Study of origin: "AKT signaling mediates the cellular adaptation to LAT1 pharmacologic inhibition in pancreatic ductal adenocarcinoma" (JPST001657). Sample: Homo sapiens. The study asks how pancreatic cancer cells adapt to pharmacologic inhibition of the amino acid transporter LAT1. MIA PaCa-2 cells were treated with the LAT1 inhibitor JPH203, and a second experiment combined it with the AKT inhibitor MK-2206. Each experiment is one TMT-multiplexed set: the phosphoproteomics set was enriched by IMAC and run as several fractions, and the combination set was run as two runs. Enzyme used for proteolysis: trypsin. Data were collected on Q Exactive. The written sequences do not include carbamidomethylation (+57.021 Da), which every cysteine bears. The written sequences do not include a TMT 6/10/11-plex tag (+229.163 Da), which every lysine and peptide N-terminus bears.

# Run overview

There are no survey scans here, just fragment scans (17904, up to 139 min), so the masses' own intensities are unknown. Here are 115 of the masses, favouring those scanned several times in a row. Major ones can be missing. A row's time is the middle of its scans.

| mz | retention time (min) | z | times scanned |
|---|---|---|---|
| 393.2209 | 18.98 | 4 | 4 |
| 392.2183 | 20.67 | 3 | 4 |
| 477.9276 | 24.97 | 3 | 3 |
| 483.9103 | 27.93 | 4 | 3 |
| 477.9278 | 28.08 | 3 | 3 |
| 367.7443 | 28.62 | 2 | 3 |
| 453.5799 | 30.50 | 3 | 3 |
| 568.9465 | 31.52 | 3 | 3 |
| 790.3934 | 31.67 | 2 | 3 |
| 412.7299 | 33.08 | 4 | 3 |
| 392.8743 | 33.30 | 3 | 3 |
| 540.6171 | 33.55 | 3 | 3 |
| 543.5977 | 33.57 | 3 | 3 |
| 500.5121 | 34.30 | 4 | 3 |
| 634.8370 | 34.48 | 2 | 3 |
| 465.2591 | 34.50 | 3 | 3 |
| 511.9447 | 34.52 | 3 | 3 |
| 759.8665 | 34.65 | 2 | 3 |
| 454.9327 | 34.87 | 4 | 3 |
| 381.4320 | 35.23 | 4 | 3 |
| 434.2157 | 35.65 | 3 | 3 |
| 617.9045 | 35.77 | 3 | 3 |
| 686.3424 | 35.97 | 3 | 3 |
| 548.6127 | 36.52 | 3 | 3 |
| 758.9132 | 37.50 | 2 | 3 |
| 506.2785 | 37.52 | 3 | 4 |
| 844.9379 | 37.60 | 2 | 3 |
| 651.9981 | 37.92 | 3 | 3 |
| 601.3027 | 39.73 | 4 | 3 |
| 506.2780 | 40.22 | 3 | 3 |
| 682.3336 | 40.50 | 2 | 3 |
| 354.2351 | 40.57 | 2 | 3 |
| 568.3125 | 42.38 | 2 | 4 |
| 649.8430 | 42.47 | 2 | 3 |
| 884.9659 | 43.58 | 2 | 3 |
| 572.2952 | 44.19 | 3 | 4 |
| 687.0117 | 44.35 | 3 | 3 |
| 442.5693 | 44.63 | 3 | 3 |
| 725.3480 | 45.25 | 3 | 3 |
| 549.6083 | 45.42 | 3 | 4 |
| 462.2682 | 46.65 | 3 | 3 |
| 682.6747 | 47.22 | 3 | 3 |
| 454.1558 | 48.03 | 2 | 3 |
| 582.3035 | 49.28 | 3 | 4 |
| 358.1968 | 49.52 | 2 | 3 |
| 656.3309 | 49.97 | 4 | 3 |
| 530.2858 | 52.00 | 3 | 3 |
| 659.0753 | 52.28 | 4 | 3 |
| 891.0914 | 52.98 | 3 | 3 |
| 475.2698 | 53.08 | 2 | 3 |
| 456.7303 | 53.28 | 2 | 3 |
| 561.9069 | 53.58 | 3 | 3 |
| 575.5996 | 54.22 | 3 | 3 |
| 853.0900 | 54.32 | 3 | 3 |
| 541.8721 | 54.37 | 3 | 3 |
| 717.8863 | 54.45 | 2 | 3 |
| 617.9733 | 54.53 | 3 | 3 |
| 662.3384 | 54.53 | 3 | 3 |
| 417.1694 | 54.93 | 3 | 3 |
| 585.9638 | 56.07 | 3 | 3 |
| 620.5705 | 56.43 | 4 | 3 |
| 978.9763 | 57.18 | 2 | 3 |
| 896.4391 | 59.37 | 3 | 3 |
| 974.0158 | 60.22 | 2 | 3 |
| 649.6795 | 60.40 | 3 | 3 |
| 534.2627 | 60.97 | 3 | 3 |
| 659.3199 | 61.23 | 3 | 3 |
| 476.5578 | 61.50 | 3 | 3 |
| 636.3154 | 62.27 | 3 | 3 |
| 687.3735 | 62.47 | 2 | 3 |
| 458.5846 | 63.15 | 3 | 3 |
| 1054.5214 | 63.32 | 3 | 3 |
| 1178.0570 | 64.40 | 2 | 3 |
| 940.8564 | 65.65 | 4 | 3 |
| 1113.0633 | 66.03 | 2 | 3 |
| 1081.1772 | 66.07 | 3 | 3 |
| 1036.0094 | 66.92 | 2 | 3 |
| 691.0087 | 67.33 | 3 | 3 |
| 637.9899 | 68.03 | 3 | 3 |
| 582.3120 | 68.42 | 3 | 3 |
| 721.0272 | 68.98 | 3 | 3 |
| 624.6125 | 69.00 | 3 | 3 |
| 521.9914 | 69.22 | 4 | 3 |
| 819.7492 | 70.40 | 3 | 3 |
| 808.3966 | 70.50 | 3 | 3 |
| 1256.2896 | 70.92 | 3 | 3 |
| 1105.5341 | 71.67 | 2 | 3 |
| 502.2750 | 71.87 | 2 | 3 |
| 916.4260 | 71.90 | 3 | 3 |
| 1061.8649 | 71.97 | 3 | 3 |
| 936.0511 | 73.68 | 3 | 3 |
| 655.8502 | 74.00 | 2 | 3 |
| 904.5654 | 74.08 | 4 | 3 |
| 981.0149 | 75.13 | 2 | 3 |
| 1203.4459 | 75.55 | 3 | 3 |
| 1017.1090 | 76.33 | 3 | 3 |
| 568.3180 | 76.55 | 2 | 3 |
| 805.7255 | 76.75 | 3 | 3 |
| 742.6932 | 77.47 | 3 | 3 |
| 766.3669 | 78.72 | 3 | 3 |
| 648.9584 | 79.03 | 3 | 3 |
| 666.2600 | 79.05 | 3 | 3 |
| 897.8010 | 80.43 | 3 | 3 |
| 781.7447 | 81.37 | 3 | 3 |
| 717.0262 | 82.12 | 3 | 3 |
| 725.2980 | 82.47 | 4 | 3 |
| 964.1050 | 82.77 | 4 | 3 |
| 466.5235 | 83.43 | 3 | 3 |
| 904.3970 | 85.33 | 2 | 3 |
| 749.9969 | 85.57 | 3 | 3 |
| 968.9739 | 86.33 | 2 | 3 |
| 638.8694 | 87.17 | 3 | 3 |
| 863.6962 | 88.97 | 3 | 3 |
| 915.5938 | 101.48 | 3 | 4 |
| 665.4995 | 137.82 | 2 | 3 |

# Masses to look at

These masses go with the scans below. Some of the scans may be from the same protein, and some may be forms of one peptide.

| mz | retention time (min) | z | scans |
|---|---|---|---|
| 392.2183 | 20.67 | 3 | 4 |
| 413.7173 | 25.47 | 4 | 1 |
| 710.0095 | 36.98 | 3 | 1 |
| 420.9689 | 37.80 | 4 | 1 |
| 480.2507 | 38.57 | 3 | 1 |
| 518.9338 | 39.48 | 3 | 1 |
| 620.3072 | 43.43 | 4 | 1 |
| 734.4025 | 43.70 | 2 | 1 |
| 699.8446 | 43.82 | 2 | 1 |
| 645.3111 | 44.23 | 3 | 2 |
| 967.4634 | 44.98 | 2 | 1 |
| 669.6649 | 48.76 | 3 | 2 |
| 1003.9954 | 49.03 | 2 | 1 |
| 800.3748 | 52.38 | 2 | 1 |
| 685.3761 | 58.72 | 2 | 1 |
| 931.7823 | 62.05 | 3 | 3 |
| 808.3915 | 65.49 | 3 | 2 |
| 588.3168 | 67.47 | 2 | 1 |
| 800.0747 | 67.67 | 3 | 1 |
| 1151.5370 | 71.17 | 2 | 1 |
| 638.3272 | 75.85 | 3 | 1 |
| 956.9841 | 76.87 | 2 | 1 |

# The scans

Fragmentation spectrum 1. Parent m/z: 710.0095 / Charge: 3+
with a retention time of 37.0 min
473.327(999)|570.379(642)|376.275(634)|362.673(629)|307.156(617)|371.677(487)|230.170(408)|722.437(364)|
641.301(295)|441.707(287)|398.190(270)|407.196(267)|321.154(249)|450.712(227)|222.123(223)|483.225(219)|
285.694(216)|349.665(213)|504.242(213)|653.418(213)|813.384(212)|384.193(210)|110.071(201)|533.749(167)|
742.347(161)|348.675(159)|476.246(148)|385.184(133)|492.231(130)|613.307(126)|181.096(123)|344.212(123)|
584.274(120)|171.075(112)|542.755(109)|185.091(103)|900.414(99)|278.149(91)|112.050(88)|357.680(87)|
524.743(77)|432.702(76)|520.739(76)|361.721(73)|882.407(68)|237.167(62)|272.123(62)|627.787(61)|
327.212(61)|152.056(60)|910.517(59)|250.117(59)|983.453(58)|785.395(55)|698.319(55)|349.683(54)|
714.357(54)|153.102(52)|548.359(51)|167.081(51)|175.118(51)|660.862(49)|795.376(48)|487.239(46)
Leading candidate: NCHTASTTTSST(ph)PPK (prob. 50%); alternatively NCHTAST(ph)TTSSTPPK (prob. 35%)
Source protein: G-protein-signaling modulator 2 (GPSM2, P81274)
Peak annotations for the first candidate: 110.071 [immonium H]; 230.170 [cleaved tag]; 237.167 [y2++]; 285.694 [y3++]; 321.154 [b3++]; 327.212 [y4-H3PO4++]; 344.212 [b1]; 362.673 [b4-H2O++]; 371.677 [b4++]; 376.275 [y1]; 398.190 [b5-H2O++]; 407.196 [b5++]; 441.707 [b6-H2O++]; 450.712 [b6++]; 473.327 [y2]; 476.246 [a2]; 492.231 [b7-H2O++]; 504.242 [b2]; 542.755 [b8-H2O++]; 570.379 [y3]; 613.307 [a3]; 641.301 [b3]; 653.418 [y4-H3PO4]; 714.357 [a4]; 742.347 [b4]; 785.395 [a5]; 795.376 [b5-H2O]; 813.384 [b5]; 882.407 [b6-H2O]; 900.414 [b6]; 983.453 [b7-H2O]

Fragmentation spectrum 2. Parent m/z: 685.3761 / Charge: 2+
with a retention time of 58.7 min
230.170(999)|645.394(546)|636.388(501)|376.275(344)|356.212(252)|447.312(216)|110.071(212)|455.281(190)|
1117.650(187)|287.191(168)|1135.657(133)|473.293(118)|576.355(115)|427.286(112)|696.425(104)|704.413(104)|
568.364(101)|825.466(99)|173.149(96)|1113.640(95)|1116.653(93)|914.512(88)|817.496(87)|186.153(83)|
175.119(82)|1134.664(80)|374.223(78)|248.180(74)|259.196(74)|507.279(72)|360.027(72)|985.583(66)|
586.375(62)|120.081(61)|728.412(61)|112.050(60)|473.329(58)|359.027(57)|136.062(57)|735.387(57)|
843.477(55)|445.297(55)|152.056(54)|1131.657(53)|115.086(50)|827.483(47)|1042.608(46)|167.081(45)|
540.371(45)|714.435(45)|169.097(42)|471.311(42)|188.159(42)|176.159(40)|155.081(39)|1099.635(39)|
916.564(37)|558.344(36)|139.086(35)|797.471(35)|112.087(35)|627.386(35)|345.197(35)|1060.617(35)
Leading candidate: GS(ph)VLQEAK (prob. 99%)
Source protein: Isoform 1 of Scavenger receptor class B member 1 (SCARB1, Q8WTV0-2) (or a close relative)
Peak annotations: 230.170 [cleaved tag]; 259.196 [a1]; 287.191 [b1]; 356.212 [b2-H3PO4]; 376.275 [y1]; 447.312 [y2]; 455.281 [b3-H3PO4]; 558.344 [y3-H2O]; 568.364 [b4-H3PO4]; 576.355 [y3]; 636.388 [precursor-H3PO4++]; 696.425 [b5-H3PO4]; 704.413 [y4]; 817.496 [y5]; 825.466 [b6-H3PO4]; 916.564 [y6]; 985.583 [y7-H3PO4]

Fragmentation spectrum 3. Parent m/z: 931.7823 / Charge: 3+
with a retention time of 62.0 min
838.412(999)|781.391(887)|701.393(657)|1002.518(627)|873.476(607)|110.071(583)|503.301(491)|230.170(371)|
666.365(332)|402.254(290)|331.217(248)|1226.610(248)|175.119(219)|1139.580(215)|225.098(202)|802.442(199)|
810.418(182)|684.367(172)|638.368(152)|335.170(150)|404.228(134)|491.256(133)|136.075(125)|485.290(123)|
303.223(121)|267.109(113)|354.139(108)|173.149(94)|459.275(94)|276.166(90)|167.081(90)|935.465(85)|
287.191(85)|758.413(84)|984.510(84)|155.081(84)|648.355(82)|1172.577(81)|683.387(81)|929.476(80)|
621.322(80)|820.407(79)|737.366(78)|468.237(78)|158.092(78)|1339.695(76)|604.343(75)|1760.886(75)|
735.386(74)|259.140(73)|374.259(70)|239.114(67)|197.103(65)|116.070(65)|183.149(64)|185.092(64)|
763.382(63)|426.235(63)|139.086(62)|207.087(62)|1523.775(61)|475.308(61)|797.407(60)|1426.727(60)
Leading candidate: TATYN(deam)GPPAS(ph)PSLSHEATPLSQTR (prob. 90%)
Source protein: MAP/microtubule affinity-regulating kinase 3 (MARK3, P27448)
Peak annotations: 110.071 [immonium H]; 136.075 [immonium Y]; 155.081 [internal-GP]; 158.092 [y1-NH3]; 167.081 [internal-PS-H2O]; 175.119 [y1]; 185.092 [internal-PS]; 197.103 [internal-SH-CO]; 207.087 [internal-SH-H2O]; 225.098 [internal-SH]; 230.170 [cleaved tag]; 239.114 [internal-HE-CO]; 259.140 [y2-NH3]; 267.109 [internal-HE]; 276.166 [y2]; 303.223 [a1]; 331.217 [b1]; 354.139 [internal-SHE]; 374.259 [a2]; 402.254 [b2]; 404.228 [y3]; 426.235 [internal-PLSQ]; 475.308 [a3]; 485.290 [b3-H2O]; 491.256 [y4]; 503.301 [b3]; 604.343 [y5]; 638.368 [a4]; 648.355 [b4-H2O]; 666.365 [b4]; 683.387 [y6-H2O]; 684.367 [y6-NH3]; 701.393 [y6]; 763.382 [b5-H2O]; 781.391 [b5]; 802.442 [y7]; 810.418 [a6]; 820.407 [b6-H2O]; 838.412 [b6]; 873.476 [y8]; 929.476 [y18-H3PO4++]; 935.465 [b7]; 984.510 [y9-H2O]; 1002.518 [y9]; 1139.580 [y10]; 1172.577 [b10-H3PO4]; 1226.610 [y11]; 1339.695 [y12]; 1426.727 [y13]; 1523.775 [y14]; 1760.886 [y17-H3PO4]

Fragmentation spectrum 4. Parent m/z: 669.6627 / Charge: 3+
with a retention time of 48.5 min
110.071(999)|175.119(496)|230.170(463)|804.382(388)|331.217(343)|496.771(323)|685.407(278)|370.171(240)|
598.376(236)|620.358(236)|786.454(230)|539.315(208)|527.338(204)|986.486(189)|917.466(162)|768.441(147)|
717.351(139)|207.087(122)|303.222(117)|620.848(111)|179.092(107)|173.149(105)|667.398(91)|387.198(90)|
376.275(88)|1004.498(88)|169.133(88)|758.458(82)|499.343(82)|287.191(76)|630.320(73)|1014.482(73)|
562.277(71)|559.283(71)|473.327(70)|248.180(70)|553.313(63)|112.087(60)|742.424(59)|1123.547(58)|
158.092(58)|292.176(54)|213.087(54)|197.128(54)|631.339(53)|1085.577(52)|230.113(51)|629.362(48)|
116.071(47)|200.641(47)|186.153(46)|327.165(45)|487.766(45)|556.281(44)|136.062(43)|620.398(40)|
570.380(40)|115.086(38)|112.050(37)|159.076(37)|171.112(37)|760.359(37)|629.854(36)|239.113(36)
Leading candidate: TPVASTHS(ph)ISSAATPDR (prob. 99%)
Source protein: MAP/microtubule affinity-regulating kinase 3 (MARK3, P27448)
Peak annotations: 110.071 [immonium H]; 112.087 [immonium R-NH3]; 158.092 [y1-NH3]; 159.076 [internal-AS]; 169.133 [internal-PV-CO]; 171.112 [internal-VA]; 175.119 [y1]; 197.128 [internal-PV]; 213.087 [internal-PD]; 230.113 [internal-SAA]; 230.170 [cleaved tag]; 239.113 [internal-TH]; 303.222 [a1]; 331.217 [b1]; 370.171 [y3-NH3]; 387.198 [y3]; 496.771 [b8-H3PO4++]; 499.343 [a3]; 527.338 [b3]; 553.313 [b9-H3PO4++]; 559.283 [y5]; 562.277 [y11-H3PO4++]; 570.380 [a4]; 598.376 [b4]; 630.320 [y6]; 667.398 [b5-H2O]; 685.407 [b5]; 717.351 [y7]; 758.458 [a6]; 768.441 [b6-H2O]; 786.454 [b6]; 804.382 [y8]; 917.466 [y9]; 986.486 [y10-H3PO4]; 1123.547 [y11-H3PO4]

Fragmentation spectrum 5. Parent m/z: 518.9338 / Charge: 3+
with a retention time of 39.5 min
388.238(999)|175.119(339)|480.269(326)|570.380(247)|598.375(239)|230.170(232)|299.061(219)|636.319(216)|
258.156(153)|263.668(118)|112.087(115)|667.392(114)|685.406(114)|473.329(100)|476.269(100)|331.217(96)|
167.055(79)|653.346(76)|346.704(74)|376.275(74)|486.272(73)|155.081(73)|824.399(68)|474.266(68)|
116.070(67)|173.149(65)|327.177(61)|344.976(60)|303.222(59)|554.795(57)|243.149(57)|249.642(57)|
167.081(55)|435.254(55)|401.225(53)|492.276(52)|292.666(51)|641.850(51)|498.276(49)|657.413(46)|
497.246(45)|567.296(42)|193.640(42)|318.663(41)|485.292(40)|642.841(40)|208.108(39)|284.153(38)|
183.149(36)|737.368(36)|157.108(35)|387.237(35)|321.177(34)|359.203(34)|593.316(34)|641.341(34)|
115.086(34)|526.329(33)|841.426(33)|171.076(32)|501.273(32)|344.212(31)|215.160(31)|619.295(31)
Leading candidate: TGPLSTSS(ph)PSRR (prob. 90%); alternatively TGPLSTS(ph)SPSRR (prob. 5%)
Source protein: Structure-specific endonuclease subunit SLX4 (SLX4, Q8IY92)
Peak annotations for the first candidate: 112.087 [immonium R-NH3]; 155.081 [internal-GP]; 157.108 [y1-H2O]; 175.119 [y1]; 230.170 [cleaved tag]; 249.642 [y4-NH3++]; 258.156 [y4++]; 292.666 [y5-H3PO4++]; 303.222 [a1]; 331.217 [b1]; 388.238 [b2]; 401.225 [y3-NH3]; 485.292 [b3]; 486.272 [precursor-H3PO4+++]; 498.276 [y4-NH3]; 570.380 [a4]; 598.375 [b4]; 641.850 [b11-H3PO4++]; 657.413 [a5]; 667.392 [b5-H2O]; 685.406 [b5]

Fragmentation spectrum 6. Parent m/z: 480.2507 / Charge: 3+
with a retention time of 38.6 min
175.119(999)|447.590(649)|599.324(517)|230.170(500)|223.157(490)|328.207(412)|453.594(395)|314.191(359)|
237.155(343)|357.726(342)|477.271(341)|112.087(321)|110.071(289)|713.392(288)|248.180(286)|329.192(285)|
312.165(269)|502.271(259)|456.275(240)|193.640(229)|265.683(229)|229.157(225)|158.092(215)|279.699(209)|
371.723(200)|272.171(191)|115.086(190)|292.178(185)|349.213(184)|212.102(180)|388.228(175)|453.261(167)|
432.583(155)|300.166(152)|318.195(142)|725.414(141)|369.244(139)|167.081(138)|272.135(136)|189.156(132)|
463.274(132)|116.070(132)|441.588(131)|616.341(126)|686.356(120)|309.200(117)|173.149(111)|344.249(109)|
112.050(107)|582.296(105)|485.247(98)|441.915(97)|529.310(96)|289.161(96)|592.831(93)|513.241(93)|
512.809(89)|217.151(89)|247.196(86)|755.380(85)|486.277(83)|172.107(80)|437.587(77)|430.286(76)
Leading candidate: RSIS(ph)SPNVNR (prob. 98%)
Source protein: Kinesin-like protein KIF13B (KIF13B, Q9NQT8)
Peak annotations: 112.087 [immonium R-NH3]; 158.092 [y1-NH3]; 175.119 [y1]; 193.640 [b1++]; 230.170 [cleaved tag]; 237.155 [b2++]; 272.135 [y2-NH3]; 289.161 [y2]; 300.166 [y5++]; 328.207 [b4-H3PO4++]; 371.723 [b5-H3PO4++]; 388.228 [y3]; 447.590 [precursor-H3PO4+++]; 456.275 [b2-NH3]; 477.271 [b7-H3PO4++]; 485.247 [y4-NH3]; 502.271 [y4]; 582.296 [y5-NH3]; 599.324 [y5]; 686.356 [y6]; 755.380 [y7-H3PO4]

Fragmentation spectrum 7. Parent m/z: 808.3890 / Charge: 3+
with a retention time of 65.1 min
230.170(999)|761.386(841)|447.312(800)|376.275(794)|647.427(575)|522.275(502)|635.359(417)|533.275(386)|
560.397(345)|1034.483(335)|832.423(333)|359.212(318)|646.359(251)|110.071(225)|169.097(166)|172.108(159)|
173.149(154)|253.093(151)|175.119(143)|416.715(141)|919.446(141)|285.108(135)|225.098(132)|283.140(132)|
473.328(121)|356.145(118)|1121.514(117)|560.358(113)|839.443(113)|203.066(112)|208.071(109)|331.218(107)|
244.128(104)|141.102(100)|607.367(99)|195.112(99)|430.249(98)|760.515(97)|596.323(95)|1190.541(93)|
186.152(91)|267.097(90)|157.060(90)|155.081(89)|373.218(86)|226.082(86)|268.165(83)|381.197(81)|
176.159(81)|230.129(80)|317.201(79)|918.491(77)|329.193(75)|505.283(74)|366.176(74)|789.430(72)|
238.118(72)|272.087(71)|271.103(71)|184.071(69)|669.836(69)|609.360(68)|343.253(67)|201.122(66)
Leading candidate: SSELDASDSSSS(ph)SNLSLAK (prob. 30%); alternatively SSELDASDSS(ph)SSSNLSLAK (prob. 25%); alternatively SSELDASDSSSSS(ph)NLSLAK (prob. 20%); alternatively SSELDASDSSS(ph)SSNLSLAK (prob. 20%)
Source protein: MAP/microtubule affinity-regulating kinase 3 (MARK3, P27448)
Peak annotations for the first candidate: 201.122 [internal-LS]; 203.066 [internal-SD]; 230.170 [cleaved tag]; 317.201 [b1]; 376.275 [y1]; 447.312 [y2]; 505.283 [a3]; 533.275 [b3]; 560.397 [y3]; 646.359 [b4]; 647.427 [y4]; 760.515 [y5]; 761.386 [b5]; 832.423 [b6]; 919.446 [b7]; 1034.483 [b8]; 1121.514 [b9]; 1190.541 [b10-H2O]

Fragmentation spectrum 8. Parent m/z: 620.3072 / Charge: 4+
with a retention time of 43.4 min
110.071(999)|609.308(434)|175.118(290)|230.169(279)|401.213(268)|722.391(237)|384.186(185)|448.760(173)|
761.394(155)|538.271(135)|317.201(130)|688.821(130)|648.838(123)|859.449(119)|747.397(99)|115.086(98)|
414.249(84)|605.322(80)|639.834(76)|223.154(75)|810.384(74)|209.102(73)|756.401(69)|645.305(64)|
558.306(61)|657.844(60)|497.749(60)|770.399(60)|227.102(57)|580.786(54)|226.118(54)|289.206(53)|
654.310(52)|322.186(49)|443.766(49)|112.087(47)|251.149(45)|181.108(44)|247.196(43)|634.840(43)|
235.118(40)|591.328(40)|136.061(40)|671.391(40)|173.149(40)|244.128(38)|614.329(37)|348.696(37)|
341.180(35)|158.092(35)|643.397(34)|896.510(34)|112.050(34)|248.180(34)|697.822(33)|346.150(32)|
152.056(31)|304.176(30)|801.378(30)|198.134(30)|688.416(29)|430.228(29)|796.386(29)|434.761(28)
Leading candidate: SPSGLRS(ph)PSESPQHIAHPER (prob. 98%)
Source protein: Zinc finger FYVE domain-containing protein 26 (ZFYVE26, Q68DK2)
Peak annotations: 110.071 [immonium H]; 112.087 [immonium R-NH3]; 158.092 [y1-NH3]; 175.118 [y1]; 181.108 [internal-AH-CO]; 209.102 [internal-AH]; 223.154 [internal-HI-CO]; 226.118 [internal-PQ]; 227.102 [internal-PE]; 230.169 [cleaved tag]; 235.118 [internal-HP]; 251.149 [internal-HI]; 289.206 [a1]; 317.201 [b1]; 322.186 [internal-HIA]; 384.186 [y3-NH3]; 401.213 [y3]; 414.249 [b2]; 430.228 [y7++]; 448.760 [b7-H3PO4++]; 497.749 [b7++]; 538.271 [y4]; 558.306 [b4]; 580.786 [b9-H2O++]; 605.322 [b10-H3PO4++]; 609.308 [y5]; 643.397 [a5]; 645.305 [b10-H2O++]; 648.838 [b11-H3PO4++]; 654.310 [b10++]; 671.391 [b5]; 688.821 [b11-H2O++]; 697.822 [b11++]; 722.391 [y6]; 761.394 [b13-H3PO4++]; 801.378 [b13-H2O++]; 810.384 [b13++]; 859.449 [y7]; 896.510 [b7-H3PO4]

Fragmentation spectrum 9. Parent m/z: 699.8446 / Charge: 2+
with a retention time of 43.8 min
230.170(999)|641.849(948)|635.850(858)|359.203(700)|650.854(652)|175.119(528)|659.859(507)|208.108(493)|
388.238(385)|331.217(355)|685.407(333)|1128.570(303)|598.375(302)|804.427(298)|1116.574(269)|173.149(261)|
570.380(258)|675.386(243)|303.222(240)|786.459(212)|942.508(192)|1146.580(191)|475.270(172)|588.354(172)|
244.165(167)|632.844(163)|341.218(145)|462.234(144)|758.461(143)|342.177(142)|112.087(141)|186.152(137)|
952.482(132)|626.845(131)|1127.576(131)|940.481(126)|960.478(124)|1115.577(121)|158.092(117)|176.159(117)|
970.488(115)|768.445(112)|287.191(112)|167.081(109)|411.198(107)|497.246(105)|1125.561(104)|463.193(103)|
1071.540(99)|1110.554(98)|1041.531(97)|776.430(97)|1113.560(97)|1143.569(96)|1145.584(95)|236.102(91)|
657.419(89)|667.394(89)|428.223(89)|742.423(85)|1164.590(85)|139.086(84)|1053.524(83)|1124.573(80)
Against scan 5, this peptide measures about 156.10 Da lighter. Recurring here: scan 5's b1, b2, b4, b5 and y1.
Leading candidate: TGPLSTSS(ph)PSR (prob. 95%)
Source protein: Structure-specific endonuclease subunit SLX4 (SLX4, Q8IY92)
Peak annotations: 112.087 [immonium R-NH3]; 158.092 [y1-NH3]; 175.119 [y1]; 230.170 [cleaved tag]; 303.222 [a1]; 331.217 [b1]; 342.177 [y3-NH3]; 359.203 [y3]; 388.238 [b2]; 428.223 [y4-H3PO4]; 570.380 [a4]; 598.375 [b4]; 650.854 [precursor-H3PO4++]; 667.394 [b5-H2O]; 685.407 [b5]; 758.461 [a6]; 768.445 [b6-H2O]; 786.459 [b6]; 942.508 [b8-H3PO4]; 970.488 [y10-H3PO4]

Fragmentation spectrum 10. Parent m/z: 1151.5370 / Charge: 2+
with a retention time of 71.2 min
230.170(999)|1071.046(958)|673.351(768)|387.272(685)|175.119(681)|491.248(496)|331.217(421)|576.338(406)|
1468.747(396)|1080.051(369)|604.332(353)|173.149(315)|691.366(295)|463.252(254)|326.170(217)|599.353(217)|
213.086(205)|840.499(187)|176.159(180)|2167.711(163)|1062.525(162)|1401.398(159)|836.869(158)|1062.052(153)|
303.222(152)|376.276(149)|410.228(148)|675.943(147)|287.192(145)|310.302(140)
Leading candidate: TCLSPGSSEM(ox)S(ph)LQPDLVR (prob. 30%); alternatively TCLSPGS(ph)SEM(ox)SLQPDLVR (prob. 30%); alternatively TCLSPGSS(ph)EM(ox)SLQPDLVR (prob. 25%)
Source protein: Ankyrin repeat domain-containing protein 12 (ANKRD12, Q6UB98)
Peak annotations for the first candidate: 175.119 [y1]; 213.086 [internal-PD]; 230.170 [cleaved tag]; 303.222 [a1]; 326.170 [internal-PDL]; 331.217 [b1]; 387.272 [y3]; 463.252 [a2]; 491.248 [b2]; 576.338 [a3]; 599.353 [y5]; 604.332 [b3]; 673.351 [b4-H2O]; 691.366 [b4]; 840.499 [y7]

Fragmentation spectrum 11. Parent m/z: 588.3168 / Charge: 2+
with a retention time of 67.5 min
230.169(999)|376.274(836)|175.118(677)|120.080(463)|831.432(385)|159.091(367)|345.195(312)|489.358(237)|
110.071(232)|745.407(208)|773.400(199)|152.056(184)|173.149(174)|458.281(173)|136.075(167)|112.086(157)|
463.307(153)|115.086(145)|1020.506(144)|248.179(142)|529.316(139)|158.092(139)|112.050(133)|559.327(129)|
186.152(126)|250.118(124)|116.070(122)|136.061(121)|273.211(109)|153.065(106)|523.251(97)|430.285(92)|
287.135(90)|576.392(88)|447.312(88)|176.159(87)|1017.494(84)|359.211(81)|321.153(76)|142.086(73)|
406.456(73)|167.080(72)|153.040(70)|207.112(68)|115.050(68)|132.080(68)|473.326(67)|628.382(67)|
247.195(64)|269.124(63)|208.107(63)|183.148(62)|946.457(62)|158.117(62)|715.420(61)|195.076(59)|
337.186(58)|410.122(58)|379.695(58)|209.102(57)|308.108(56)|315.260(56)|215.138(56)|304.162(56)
Leading candidate: DLEWVER (prob. 95%)
Source protein: Probable rRNA-processing protein EBP2 (EBNA1BP2, Q99848)
Peak annotations: 112.086 [immonium R-NH3]; 158.092 [y1-NH3]; 159.091 [immonium W]; 175.118 [y1]; 230.169 [cleaved tag]; 287.135 [y2-NH3]; 304.162 [y2]; 345.195 [b1]; 430.285 [a2]; 458.281 [b2]; 559.327 [a3]; 745.407 [a4]; 773.400 [b4]; 831.432 [y6]

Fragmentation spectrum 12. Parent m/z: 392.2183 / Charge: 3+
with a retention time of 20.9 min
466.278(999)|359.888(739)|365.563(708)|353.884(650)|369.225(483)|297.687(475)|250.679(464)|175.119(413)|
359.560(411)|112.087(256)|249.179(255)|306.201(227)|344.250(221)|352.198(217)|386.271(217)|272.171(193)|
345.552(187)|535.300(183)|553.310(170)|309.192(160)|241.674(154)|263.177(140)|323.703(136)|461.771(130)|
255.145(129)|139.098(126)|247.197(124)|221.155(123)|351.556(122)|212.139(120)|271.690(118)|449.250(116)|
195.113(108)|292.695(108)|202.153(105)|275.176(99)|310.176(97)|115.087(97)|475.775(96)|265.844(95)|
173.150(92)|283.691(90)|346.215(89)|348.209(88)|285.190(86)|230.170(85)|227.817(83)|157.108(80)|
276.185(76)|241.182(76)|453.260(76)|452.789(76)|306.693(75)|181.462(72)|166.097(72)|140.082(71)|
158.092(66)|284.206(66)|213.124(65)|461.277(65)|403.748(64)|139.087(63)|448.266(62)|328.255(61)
Leading candidate: RRS(ph)PPPR (prob. 99%)
Source protein: Sulfhydryl oxidase 2 (QSOX2, Q6ZRP7) (or a close relative)
Peak annotations: 112.087 [immonium R-NH3]; 157.108 [y1-H2O]; 158.092 [y1-NH3]; 175.119 [y1]; 230.170 [cleaved tag]; 255.145 [y2-NH3]; 263.177 [b2-NH3++]; 271.690 [b2++]; 272.171 [y2]; 306.201 [b3-H3PO4++]; 352.198 [y3-NH3]; 359.560 [precursor-H3PO4+++]; 369.225 [y3]; 386.271 [b1]; 448.266 [y4-H2O]; 449.250 [y4-NH3]; 466.278 [y4]; 535.300 [y5-H3PO4]

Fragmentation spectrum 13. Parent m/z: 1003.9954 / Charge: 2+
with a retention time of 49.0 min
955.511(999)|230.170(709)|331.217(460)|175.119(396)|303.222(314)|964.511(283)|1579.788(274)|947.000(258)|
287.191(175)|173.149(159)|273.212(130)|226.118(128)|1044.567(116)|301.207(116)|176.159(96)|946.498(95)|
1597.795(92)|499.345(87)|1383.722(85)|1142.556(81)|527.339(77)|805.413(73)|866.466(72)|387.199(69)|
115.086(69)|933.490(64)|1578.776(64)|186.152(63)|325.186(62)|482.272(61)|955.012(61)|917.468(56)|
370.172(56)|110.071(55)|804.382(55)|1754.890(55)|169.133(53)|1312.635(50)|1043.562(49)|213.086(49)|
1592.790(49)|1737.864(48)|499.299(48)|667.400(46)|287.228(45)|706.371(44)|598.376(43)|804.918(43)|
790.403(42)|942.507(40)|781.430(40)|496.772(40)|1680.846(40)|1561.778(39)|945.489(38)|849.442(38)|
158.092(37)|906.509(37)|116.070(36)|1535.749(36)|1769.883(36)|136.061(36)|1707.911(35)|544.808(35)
Same neutral mass as scan 4, at another charge. A modification may sit on another residue here, which would move the fragments between the two sites. The peaks in common include that scan's b1, b3, b4, y1, y3, y8 and y9.
Leading candidate: TPVAS(ph)THSISSAATPDR (prob. 70%); alternatively TPVASTHS(ph)ISSAATPDR (prob. 15%); alternatively TPVAST(ph)HSISSAATPDR (prob. 10%)
Source protein: MAP/microtubule affinity-regulating kinase 3 (MARK3, P27448)
Peak annotations for the first candidate: 110.071 [immonium H]; 158.092 [y1-NH3]; 175.119 [y1]; 230.170 [cleaved tag]; 303.222 [a1]; 331.217 [b1]; 370.172 [y3-NH3]; 387.199 [y3]; 496.772 [b8-H3PO4++]; 499.345 [a3]; 527.339 [b3]; 598.376 [b4]; 667.400 [b5-H3PO4]; 804.382 [y8]; 917.468 [y9]; 1578.776 [y16-H3PO4]

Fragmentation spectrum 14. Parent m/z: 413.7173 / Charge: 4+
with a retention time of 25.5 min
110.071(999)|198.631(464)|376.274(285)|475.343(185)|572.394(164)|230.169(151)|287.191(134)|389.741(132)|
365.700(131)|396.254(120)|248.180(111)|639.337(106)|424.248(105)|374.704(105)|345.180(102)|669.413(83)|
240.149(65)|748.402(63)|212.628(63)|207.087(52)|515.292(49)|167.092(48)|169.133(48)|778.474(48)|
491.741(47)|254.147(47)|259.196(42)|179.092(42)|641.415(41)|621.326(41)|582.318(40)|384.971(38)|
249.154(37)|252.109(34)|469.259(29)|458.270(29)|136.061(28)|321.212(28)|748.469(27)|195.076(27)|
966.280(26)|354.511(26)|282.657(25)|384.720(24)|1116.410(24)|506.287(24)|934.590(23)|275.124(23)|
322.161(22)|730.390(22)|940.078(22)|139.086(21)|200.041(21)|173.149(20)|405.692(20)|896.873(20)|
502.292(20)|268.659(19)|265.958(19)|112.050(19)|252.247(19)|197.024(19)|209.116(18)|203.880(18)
Leading candidate: GHTGGHHS(ph)PVK (prob. 99%)
Source protein: Selenocysteine lyase (SCLY, Q96I15)
Peak annotations: 110.071 [immonium H]; 212.628 [b2++]; 230.169 [cleaved tag]; 252.109 [internal-GGH]; 254.147 [b3-H2O++]; 259.196 [a1]; 275.124 [internal-HH]; 282.657 [b4-H2O++]; 287.191 [b1]; 321.212 [y4-H3PO4++]; 376.274 [y1]; 389.741 [y5-H3PO4++]; 396.254 [a2]; 424.248 [b2]; 458.270 [y6-H3PO4++]; 475.343 [y2]; 491.741 [b8-H3PO4++]; 515.292 [y8-H3PO4++]; 572.394 [y3]; 582.318 [b4]; 621.326 [b5-H2O]; 639.337 [b5]; 641.415 [y4-H3PO4]; 778.474 [y5-H3PO4]

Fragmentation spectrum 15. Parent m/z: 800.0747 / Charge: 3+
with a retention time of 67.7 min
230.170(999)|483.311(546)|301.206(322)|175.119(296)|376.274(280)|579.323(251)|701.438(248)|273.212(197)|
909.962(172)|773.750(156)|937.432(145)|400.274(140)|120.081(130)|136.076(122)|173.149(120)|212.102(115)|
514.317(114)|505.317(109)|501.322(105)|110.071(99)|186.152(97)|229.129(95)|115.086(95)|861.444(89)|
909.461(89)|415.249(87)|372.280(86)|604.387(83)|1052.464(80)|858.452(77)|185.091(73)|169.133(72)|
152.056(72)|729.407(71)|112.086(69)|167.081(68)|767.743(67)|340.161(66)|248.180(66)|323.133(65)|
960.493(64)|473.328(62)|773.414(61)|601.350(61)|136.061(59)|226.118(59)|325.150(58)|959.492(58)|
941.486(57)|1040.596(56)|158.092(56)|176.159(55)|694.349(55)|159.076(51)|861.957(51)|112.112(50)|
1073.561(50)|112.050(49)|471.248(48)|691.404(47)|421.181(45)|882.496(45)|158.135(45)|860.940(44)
Leading candidate: AVT(ph)PPVKDDNEDVFSAR (prob. 99%)
Source protein: Centrosome-associated protein 350 (CEP350, Q5VT06)
Peak annotations: 112.086 [immonium R-NH3]; 120.081 [immonium F]; 158.092 [y1-NH3]; 175.119 [y1]; 229.129 [y2-NH3]; 230.170 [cleaved tag]; 273.212 [a1]; 301.206 [b1]; 372.280 [a2]; 400.274 [b2]; 483.311 [b3-H3PO4]; 579.323 [y5]; 694.349 [y6]; 860.940 [y13++]; 861.444 [y13++ isotope]; 909.461 [y14++]; 909.962 [y14++ isotope]; 937.432 [y8]; 1052.464 [y9]

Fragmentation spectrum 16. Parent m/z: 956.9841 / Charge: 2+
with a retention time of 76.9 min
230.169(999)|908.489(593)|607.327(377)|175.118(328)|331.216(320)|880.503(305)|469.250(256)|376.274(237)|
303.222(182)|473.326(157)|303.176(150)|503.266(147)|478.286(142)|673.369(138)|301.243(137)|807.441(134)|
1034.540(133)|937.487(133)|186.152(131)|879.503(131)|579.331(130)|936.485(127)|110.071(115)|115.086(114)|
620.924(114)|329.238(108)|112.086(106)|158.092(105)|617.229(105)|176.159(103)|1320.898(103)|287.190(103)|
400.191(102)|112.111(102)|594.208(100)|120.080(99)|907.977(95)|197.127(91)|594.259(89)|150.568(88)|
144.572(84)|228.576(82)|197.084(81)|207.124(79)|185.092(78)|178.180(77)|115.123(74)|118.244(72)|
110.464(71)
Leading candidate: TFEISEPVITPS(ph)QR (prob. 80%); alternatively TFEISEPVIT(ph)PSQR (prob. 15%)
Source protein: Non-structural maintenance of chromosomes element 4 homolog A (NSMCE4A, Q9NXX6)
Peak annotations for the first candidate: 112.086 [immonium R-NH3]; 120.080 [immonium F]; 158.092 [y1-NH3]; 175.118 [y1]; 230.169 [cleaved tag]; 303.176 [y2]; 303.222 [a1]; 331.216 [b1]; 469.250 [y4-H3PO4]; 478.286 [b2]; 579.331 [a3]; 607.327 [b3]; 807.441 [b5]; 879.503 [y8-H3PO4]; 908.489 [a6]; 936.485 [b6]; 937.487 [b6 isotope]

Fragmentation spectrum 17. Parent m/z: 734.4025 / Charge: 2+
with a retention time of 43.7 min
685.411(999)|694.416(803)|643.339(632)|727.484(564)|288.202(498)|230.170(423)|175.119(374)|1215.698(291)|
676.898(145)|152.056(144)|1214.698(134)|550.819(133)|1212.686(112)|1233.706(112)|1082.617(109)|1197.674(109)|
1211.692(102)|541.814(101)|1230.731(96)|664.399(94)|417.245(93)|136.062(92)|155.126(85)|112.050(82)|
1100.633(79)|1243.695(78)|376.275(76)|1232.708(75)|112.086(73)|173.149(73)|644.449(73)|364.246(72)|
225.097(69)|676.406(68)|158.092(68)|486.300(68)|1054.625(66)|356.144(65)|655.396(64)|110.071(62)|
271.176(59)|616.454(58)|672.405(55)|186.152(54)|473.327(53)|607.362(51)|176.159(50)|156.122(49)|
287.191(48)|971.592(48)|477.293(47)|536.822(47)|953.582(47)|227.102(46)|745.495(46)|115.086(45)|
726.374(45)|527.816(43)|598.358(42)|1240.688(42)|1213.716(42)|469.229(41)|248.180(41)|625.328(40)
Leading candidate: GKT(ph)PEEIR (prob. 99%)
Source protein: S-phase kinase-associated protein 1 (SKP1, P63208)
Peak annotations: 112.086 [immonium R-NH3]; 158.092 [y1-NH3]; 175.119 [y1]; 227.102 [internal-PE]; 230.170 [cleaved tag]; 271.176 [y2-NH3]; 287.191 [b1]; 288.202 [y2]; 356.144 [internal-PEE]; 417.245 [y3]; 469.229 [internal-PEEI]; 477.293 [b5-H3PO4++]; 541.814 [b6-H3PO4++]; 598.358 [b7-H3PO4++]; 616.454 [a2]; 625.328 [y5-H2O]; 643.339 [y5]; 644.449 [b2]; 685.411 [precursor-H3PO4++]; 726.374 [y6-H3PO4]; 727.484 [b3-H3PO4]; 953.582 [b5-H3PO4]; 1082.617 [b6-H3PO4]

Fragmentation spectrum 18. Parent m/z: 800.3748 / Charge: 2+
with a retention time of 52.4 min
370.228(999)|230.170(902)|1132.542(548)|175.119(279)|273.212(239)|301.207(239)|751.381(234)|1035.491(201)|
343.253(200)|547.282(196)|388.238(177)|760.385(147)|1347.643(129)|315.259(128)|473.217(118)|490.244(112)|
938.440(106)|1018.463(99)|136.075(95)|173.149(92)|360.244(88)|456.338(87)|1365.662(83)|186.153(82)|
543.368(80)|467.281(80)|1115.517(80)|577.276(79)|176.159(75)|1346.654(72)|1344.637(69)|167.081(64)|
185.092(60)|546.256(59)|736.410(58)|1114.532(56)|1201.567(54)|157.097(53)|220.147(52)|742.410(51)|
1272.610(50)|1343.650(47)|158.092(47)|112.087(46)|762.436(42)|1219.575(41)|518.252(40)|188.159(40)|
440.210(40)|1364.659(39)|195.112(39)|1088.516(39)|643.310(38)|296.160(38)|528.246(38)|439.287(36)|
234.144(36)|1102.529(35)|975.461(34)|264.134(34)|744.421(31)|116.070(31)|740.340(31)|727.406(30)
Leading candidate: AS(ph)PPPTYSPSMR (prob. 99%)
Source protein: Protein tweety homolog 2 (TTYH2, Q9BSA4)
Peak annotations: 112.087 [immonium R-NH3]; 136.075 [immonium Y]; 157.097 [internal-SP-CO]; 158.092 [y1-NH3]; 167.081 [internal-SP-H2O]; 175.119 [y1]; 185.092 [internal-SP]; 195.112 [internal-PP]; 230.170 [cleaved tag]; 273.212 [a1]; 296.160 [internal-PPT]; 301.207 [b1]; 370.228 [b2-H3PO4]; 440.210 [a2]; 467.281 [b3-H3PO4]; 473.217 [y4-NH3]; 490.244 [y4]; 518.252 [y9++]; 546.256 [internal-PPTYS]; 577.276 [y5]; 643.310 [internal-PPPTYS]; 740.340 [y6]; 751.381 [precursor-H3PO4++]; 762.436 [b6-H3PO4]; 938.440 [y8]; 1018.463 [y9-NH3]; 1035.491 [y9]; 1114.532 [y10-H2O]; 1115.517 [y10-NH3]; 1132.542 [y10]; 1201.567 [y11-H3PO4]

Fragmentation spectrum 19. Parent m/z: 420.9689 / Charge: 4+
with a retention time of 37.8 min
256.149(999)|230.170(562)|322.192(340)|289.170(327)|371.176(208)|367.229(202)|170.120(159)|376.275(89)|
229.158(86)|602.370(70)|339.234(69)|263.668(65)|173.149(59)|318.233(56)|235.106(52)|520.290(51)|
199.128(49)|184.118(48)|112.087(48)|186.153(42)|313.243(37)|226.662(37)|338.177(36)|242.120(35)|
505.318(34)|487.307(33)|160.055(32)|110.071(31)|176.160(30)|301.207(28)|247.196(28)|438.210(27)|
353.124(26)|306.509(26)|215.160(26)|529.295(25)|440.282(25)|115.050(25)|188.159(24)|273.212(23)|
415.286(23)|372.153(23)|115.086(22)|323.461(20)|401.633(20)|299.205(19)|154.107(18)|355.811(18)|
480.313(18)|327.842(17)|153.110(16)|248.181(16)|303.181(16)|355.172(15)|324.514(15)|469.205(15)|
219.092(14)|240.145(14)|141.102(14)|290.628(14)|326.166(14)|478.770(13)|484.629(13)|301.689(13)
Leading candidate: HIM(ox)DRT(ph)PEK (prob. 90%)
Source protein: Breast cancer anti-estrogen resistance protein 3 (BCAR3, O75815)
Peak annotations: 110.071 [immonium H]; 112.087 [immonium R-NH3]; 184.118 [b1++]; 230.170 [cleaved tag]; 301.689 [y3++]; 339.234 [a1]; 367.229 [b1]; 376.275 [y1]; 478.770 [y6-H3PO4++]; 480.313 [b2]; 487.307 [y2-H2O]; 505.318 [y2]; 602.370 [y3]

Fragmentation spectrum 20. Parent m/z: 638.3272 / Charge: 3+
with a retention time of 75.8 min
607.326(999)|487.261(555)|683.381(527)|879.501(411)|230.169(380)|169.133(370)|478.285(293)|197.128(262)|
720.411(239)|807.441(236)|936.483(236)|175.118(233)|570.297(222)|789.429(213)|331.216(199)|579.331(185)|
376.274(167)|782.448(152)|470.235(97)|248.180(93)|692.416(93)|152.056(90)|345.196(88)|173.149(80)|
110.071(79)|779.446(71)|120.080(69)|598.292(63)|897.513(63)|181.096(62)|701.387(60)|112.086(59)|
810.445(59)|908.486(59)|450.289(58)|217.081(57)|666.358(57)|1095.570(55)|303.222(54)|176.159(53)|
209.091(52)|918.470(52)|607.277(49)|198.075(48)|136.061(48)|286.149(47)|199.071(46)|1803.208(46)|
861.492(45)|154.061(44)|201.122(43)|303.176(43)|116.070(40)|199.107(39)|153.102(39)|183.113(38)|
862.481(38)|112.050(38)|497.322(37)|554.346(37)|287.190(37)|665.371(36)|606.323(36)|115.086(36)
Leading candidate: TFEISEPVIT(ph)PSQR (prob. 99%)
Source protein: Non-structural maintenance of chromosomes element 4 homolog A (NSMCE4A, Q9NXX6)
Peak annotations: 112.086 [immonium R-NH3]; 120.080 [immonium F]; 169.133 [internal-PV-CO]; 175.118 [y1]; 183.113 [internal-IS-H2O]; 197.128 [internal-PV]; 199.071 [internal-SE-H2O]; 201.122 [internal-IS]; 217.081 [internal-SE]; 230.169 [cleaved tag]; 286.149 [y2-NH3]; 303.176 [y2]; 303.222 [a1]; 331.216 [b1]; 450.289 [a2]; 470.235 [y4-NH3]; 478.285 [b2]; 487.261 [y4]; 570.297 [y5-H3PO4]; 579.331 [a3]; 607.326 [b3]; 683.381 [y6-H3PO4]; 692.416 [a4]; 720.411 [b4]; 779.446 [a5]; 782.448 [y7-H3PO4]; 789.429 [b5-H2O]; 807.441 [b5]; 879.501 [y8-H3PO4]; 908.486 [a6]; 918.470 [b6-H2O]; 936.483 [b6]; 1095.570 [y10-H3PO4]

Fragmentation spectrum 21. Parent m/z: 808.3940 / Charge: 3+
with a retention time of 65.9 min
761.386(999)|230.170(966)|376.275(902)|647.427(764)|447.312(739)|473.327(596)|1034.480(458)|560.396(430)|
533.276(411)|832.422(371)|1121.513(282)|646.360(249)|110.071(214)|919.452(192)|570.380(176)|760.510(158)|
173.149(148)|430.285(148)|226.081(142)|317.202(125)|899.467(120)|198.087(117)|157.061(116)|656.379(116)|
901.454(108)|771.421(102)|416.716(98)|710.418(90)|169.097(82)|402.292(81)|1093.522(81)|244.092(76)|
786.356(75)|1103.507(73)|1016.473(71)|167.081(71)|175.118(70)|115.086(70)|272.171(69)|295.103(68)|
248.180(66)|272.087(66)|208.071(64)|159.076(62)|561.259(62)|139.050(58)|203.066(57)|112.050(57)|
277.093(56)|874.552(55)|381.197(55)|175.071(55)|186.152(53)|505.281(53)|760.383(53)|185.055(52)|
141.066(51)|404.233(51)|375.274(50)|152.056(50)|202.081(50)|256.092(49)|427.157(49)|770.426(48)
Leading candidate: SSELDASDSSS(ph)SSNLSLAK (prob. 35%); alternatively SSELDASDSSSS(ph)SNLSLAK (prob. 25%); alternatively SSELDASDSSSSS(ph)NLSLAK (prob. 25%); alternatively SSELDASDSS(ph)SSSNLSLAK (prob. 10%)
Source protein: MAP/microtubule affinity-regulating kinase 3 (MARK3, P27448)
Peak annotations for the first candidate: 141.066 [internal-AS-H2O]; 157.061 [internal-SS-H2O]; 159.076 [internal-AS]; 175.071 [internal-SS]; 185.055 [internal-SD-H2O]; 202.081 [internal-SN]; 203.066 [internal-SD]; 230.170 [cleaved tag]; 317.202 [b1]; 376.275 [y1]; 404.233 [b2]; 430.285 [y2-NH3]; 447.312 [y2]; 505.281 [a3]; 533.276 [b3]; 560.396 [y3]; 646.360 [b4]; 647.427 [y4]; 760.510 [y5]; 761.386 [b5]; 832.422 [b6]; 874.552 [y6]; 919.452 [b7]; 1016.473 [b8-H2O]; 1034.480 [b8]; 1093.522 [a9]; 1103.507 [b9-H2O]; 1121.513 [b9]

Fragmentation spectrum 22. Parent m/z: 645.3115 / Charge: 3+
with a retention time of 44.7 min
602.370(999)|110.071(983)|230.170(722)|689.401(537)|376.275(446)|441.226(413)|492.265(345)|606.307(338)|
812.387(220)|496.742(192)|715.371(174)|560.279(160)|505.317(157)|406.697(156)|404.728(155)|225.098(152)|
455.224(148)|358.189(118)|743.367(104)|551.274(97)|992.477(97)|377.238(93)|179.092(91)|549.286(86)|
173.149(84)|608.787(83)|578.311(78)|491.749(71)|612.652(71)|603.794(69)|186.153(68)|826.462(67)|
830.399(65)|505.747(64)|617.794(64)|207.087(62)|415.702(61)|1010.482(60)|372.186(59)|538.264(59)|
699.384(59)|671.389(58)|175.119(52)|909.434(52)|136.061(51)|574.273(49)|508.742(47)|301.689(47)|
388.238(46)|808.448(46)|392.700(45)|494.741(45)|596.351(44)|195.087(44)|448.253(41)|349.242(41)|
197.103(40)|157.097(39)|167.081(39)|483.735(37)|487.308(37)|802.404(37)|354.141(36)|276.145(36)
Leading candidate: FN(deam)GGHS(ph)PTHSPEK (prob. 65%)
Source protein: CD2-associated protein (CD2AP, Q9Y5K6), if the peptide is right
Peak annotations: 110.071 [immonium H]; 195.087 [internal-GH]; 197.103 [internal-HS-CO]; 207.087 [internal-HS-H2O]; 225.098 [internal-HS]; 230.170 [cleaved tag]; 301.689 [y3++]; 349.242 [a1]; 372.186 [b5++]; 376.275 [y1]; 377.238 [b1]; 404.728 [y5-H2O++]; 406.697 [b6-H3PO4++]; 455.224 [b7-H3PO4++]; 487.308 [y2-H2O]; 492.265 [b2]; 505.317 [y2]; 505.747 [b8-H3PO4++]; 549.286 [b3]; 574.273 [b9-H3PO4++]; 578.311 [a4]; 602.370 [y3]; 606.307 [b4]; 612.652 [precursor-H3PO4+++]; 617.794 [b10-H3PO4++]; 671.389 [y4-H2O]; 689.401 [y4]; 715.371 [a5]; 743.367 [b5]; 808.448 [y5-H2O]; 812.387 [b6-H3PO4]; 826.462 [y5]; 909.434 [b7-H3PO4]; 1010.482 [b8-H3PO4]

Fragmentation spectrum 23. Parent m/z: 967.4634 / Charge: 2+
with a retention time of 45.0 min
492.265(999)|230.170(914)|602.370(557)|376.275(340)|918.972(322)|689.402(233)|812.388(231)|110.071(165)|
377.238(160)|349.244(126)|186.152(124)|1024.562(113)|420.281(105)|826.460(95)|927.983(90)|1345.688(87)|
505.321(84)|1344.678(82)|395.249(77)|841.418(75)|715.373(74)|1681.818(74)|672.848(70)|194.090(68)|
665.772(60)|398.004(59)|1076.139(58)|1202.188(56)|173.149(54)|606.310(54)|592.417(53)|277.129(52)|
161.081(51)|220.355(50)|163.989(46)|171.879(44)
Leading candidate: FN(deam)GGHS(ph)PTHSPEK (prob. 90%)
Source protein: CD2-associated protein (CD2AP, Q9Y5K6)
Peak annotations: 110.071 [immonium H]; 230.170 [cleaved tag]; 349.244 [a1]; 376.275 [y1]; 377.238 [b1]; 492.265 [b2]; 505.321 [y2]; 602.370 [y3]; 606.310 [b4]; 672.848 [y11-H3PO4++]; 689.402 [y4]; 812.388 [b6-H3PO4]; 826.460 [y5]; 1024.562 [y7]; 1344.678 [y11-H3PO4]; 1345.688 [y11-H3PO4 isotope]

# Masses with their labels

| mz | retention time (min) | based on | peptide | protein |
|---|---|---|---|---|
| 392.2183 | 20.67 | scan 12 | RRS(ph)PPPR | QSOX2 (or a close relative) |
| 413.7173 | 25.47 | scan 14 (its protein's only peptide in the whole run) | GHTGGHHS(ph)PVK | SCLY (rests on one peptide) |
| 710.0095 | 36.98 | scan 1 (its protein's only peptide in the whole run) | NCHTASTTTSST(ph)PPK (site uncertain) | GPSM2 (rests on one peptide) |
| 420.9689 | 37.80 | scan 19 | HIM(ox)DRT(ph)PEK | BCAR3 |
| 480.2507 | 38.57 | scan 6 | RSIS(ph)SPNVNR | KIF13B |
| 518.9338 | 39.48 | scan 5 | TGPLSTSS(ph)PSRR (site uncertain) | SLX4 |
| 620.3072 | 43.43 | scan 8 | SPSGLRS(ph)PSESPQHIAHPER | ZFYVE26 |
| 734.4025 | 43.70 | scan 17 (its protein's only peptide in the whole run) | GKT(ph)PEEIR | SKP1 (rests on one peptide) |
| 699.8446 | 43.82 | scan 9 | TGPLSTSS(ph)PSR | SLX4 |
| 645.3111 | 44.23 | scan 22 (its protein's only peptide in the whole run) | FN(deam)GGHS(ph)PTHSPEK (uncertain) | CD2AP, if the peptide is right (rests on one peptide) |
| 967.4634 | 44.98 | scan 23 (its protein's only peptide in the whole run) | FN(deam)GGHS(ph)PTHSPEK | CD2AP (rests on one peptide) |
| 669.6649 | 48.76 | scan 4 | TPVASTHS(ph)ISSAATPDR | MARK3 |
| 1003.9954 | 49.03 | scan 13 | TPVAS(ph)THSISSAATPDR (site uncertain) | MARK3 |
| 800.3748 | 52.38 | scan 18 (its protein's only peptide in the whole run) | AS(ph)PPPTYSPSMR | TTYH2 (rests on one peptide) |
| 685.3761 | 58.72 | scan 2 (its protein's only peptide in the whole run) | GS(ph)VLQEAK | SCARB1 (or a close relative) (rests on one peptide) |
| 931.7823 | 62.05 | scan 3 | TATYN(deam)GPPAS(ph)PSLSHEATPLSQTR | MARK3 |
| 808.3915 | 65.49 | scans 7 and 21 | SSELDASDSSS(ph)SSNLSLAK (site uncertain) | MARK3 |
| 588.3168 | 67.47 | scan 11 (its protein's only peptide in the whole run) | DLEWVER | EBNA1BP2 (rests on one peptide) |
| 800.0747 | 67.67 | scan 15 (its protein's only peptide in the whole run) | AVT(ph)PPVKDDNEDVFSAR | CEP350 (rests on one peptide) |
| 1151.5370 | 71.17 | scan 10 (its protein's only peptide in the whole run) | TCLSPGSSEM(ox)S(ph)LQPDLVR (site uncertain) | ANKRD12 (rests on one peptide) |
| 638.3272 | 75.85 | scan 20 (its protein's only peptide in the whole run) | TFEISEPVIT(ph)PSQR | NSMCE4A (rests on one peptide) |
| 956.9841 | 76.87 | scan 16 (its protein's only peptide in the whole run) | TFEISEPVITPS(ph)QR (site uncertain) | NSMCE4A (rests on one peptide) |

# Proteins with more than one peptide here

- Scans 3, 4, 7, 13 and 21: 3 peptides of MAP/microtubule affinity-regulating kinase 3 (MARK3, P27448). These scans cover residues 368-386, 536-552 and 574-597 of its 753 residues.
- Scans 5 and 9: 2 peptides of Structure-specific endonuclease subunit SLX4 (SLX4, Q8IY92). These scans cover residues 1446-1457 of its 1834 residues.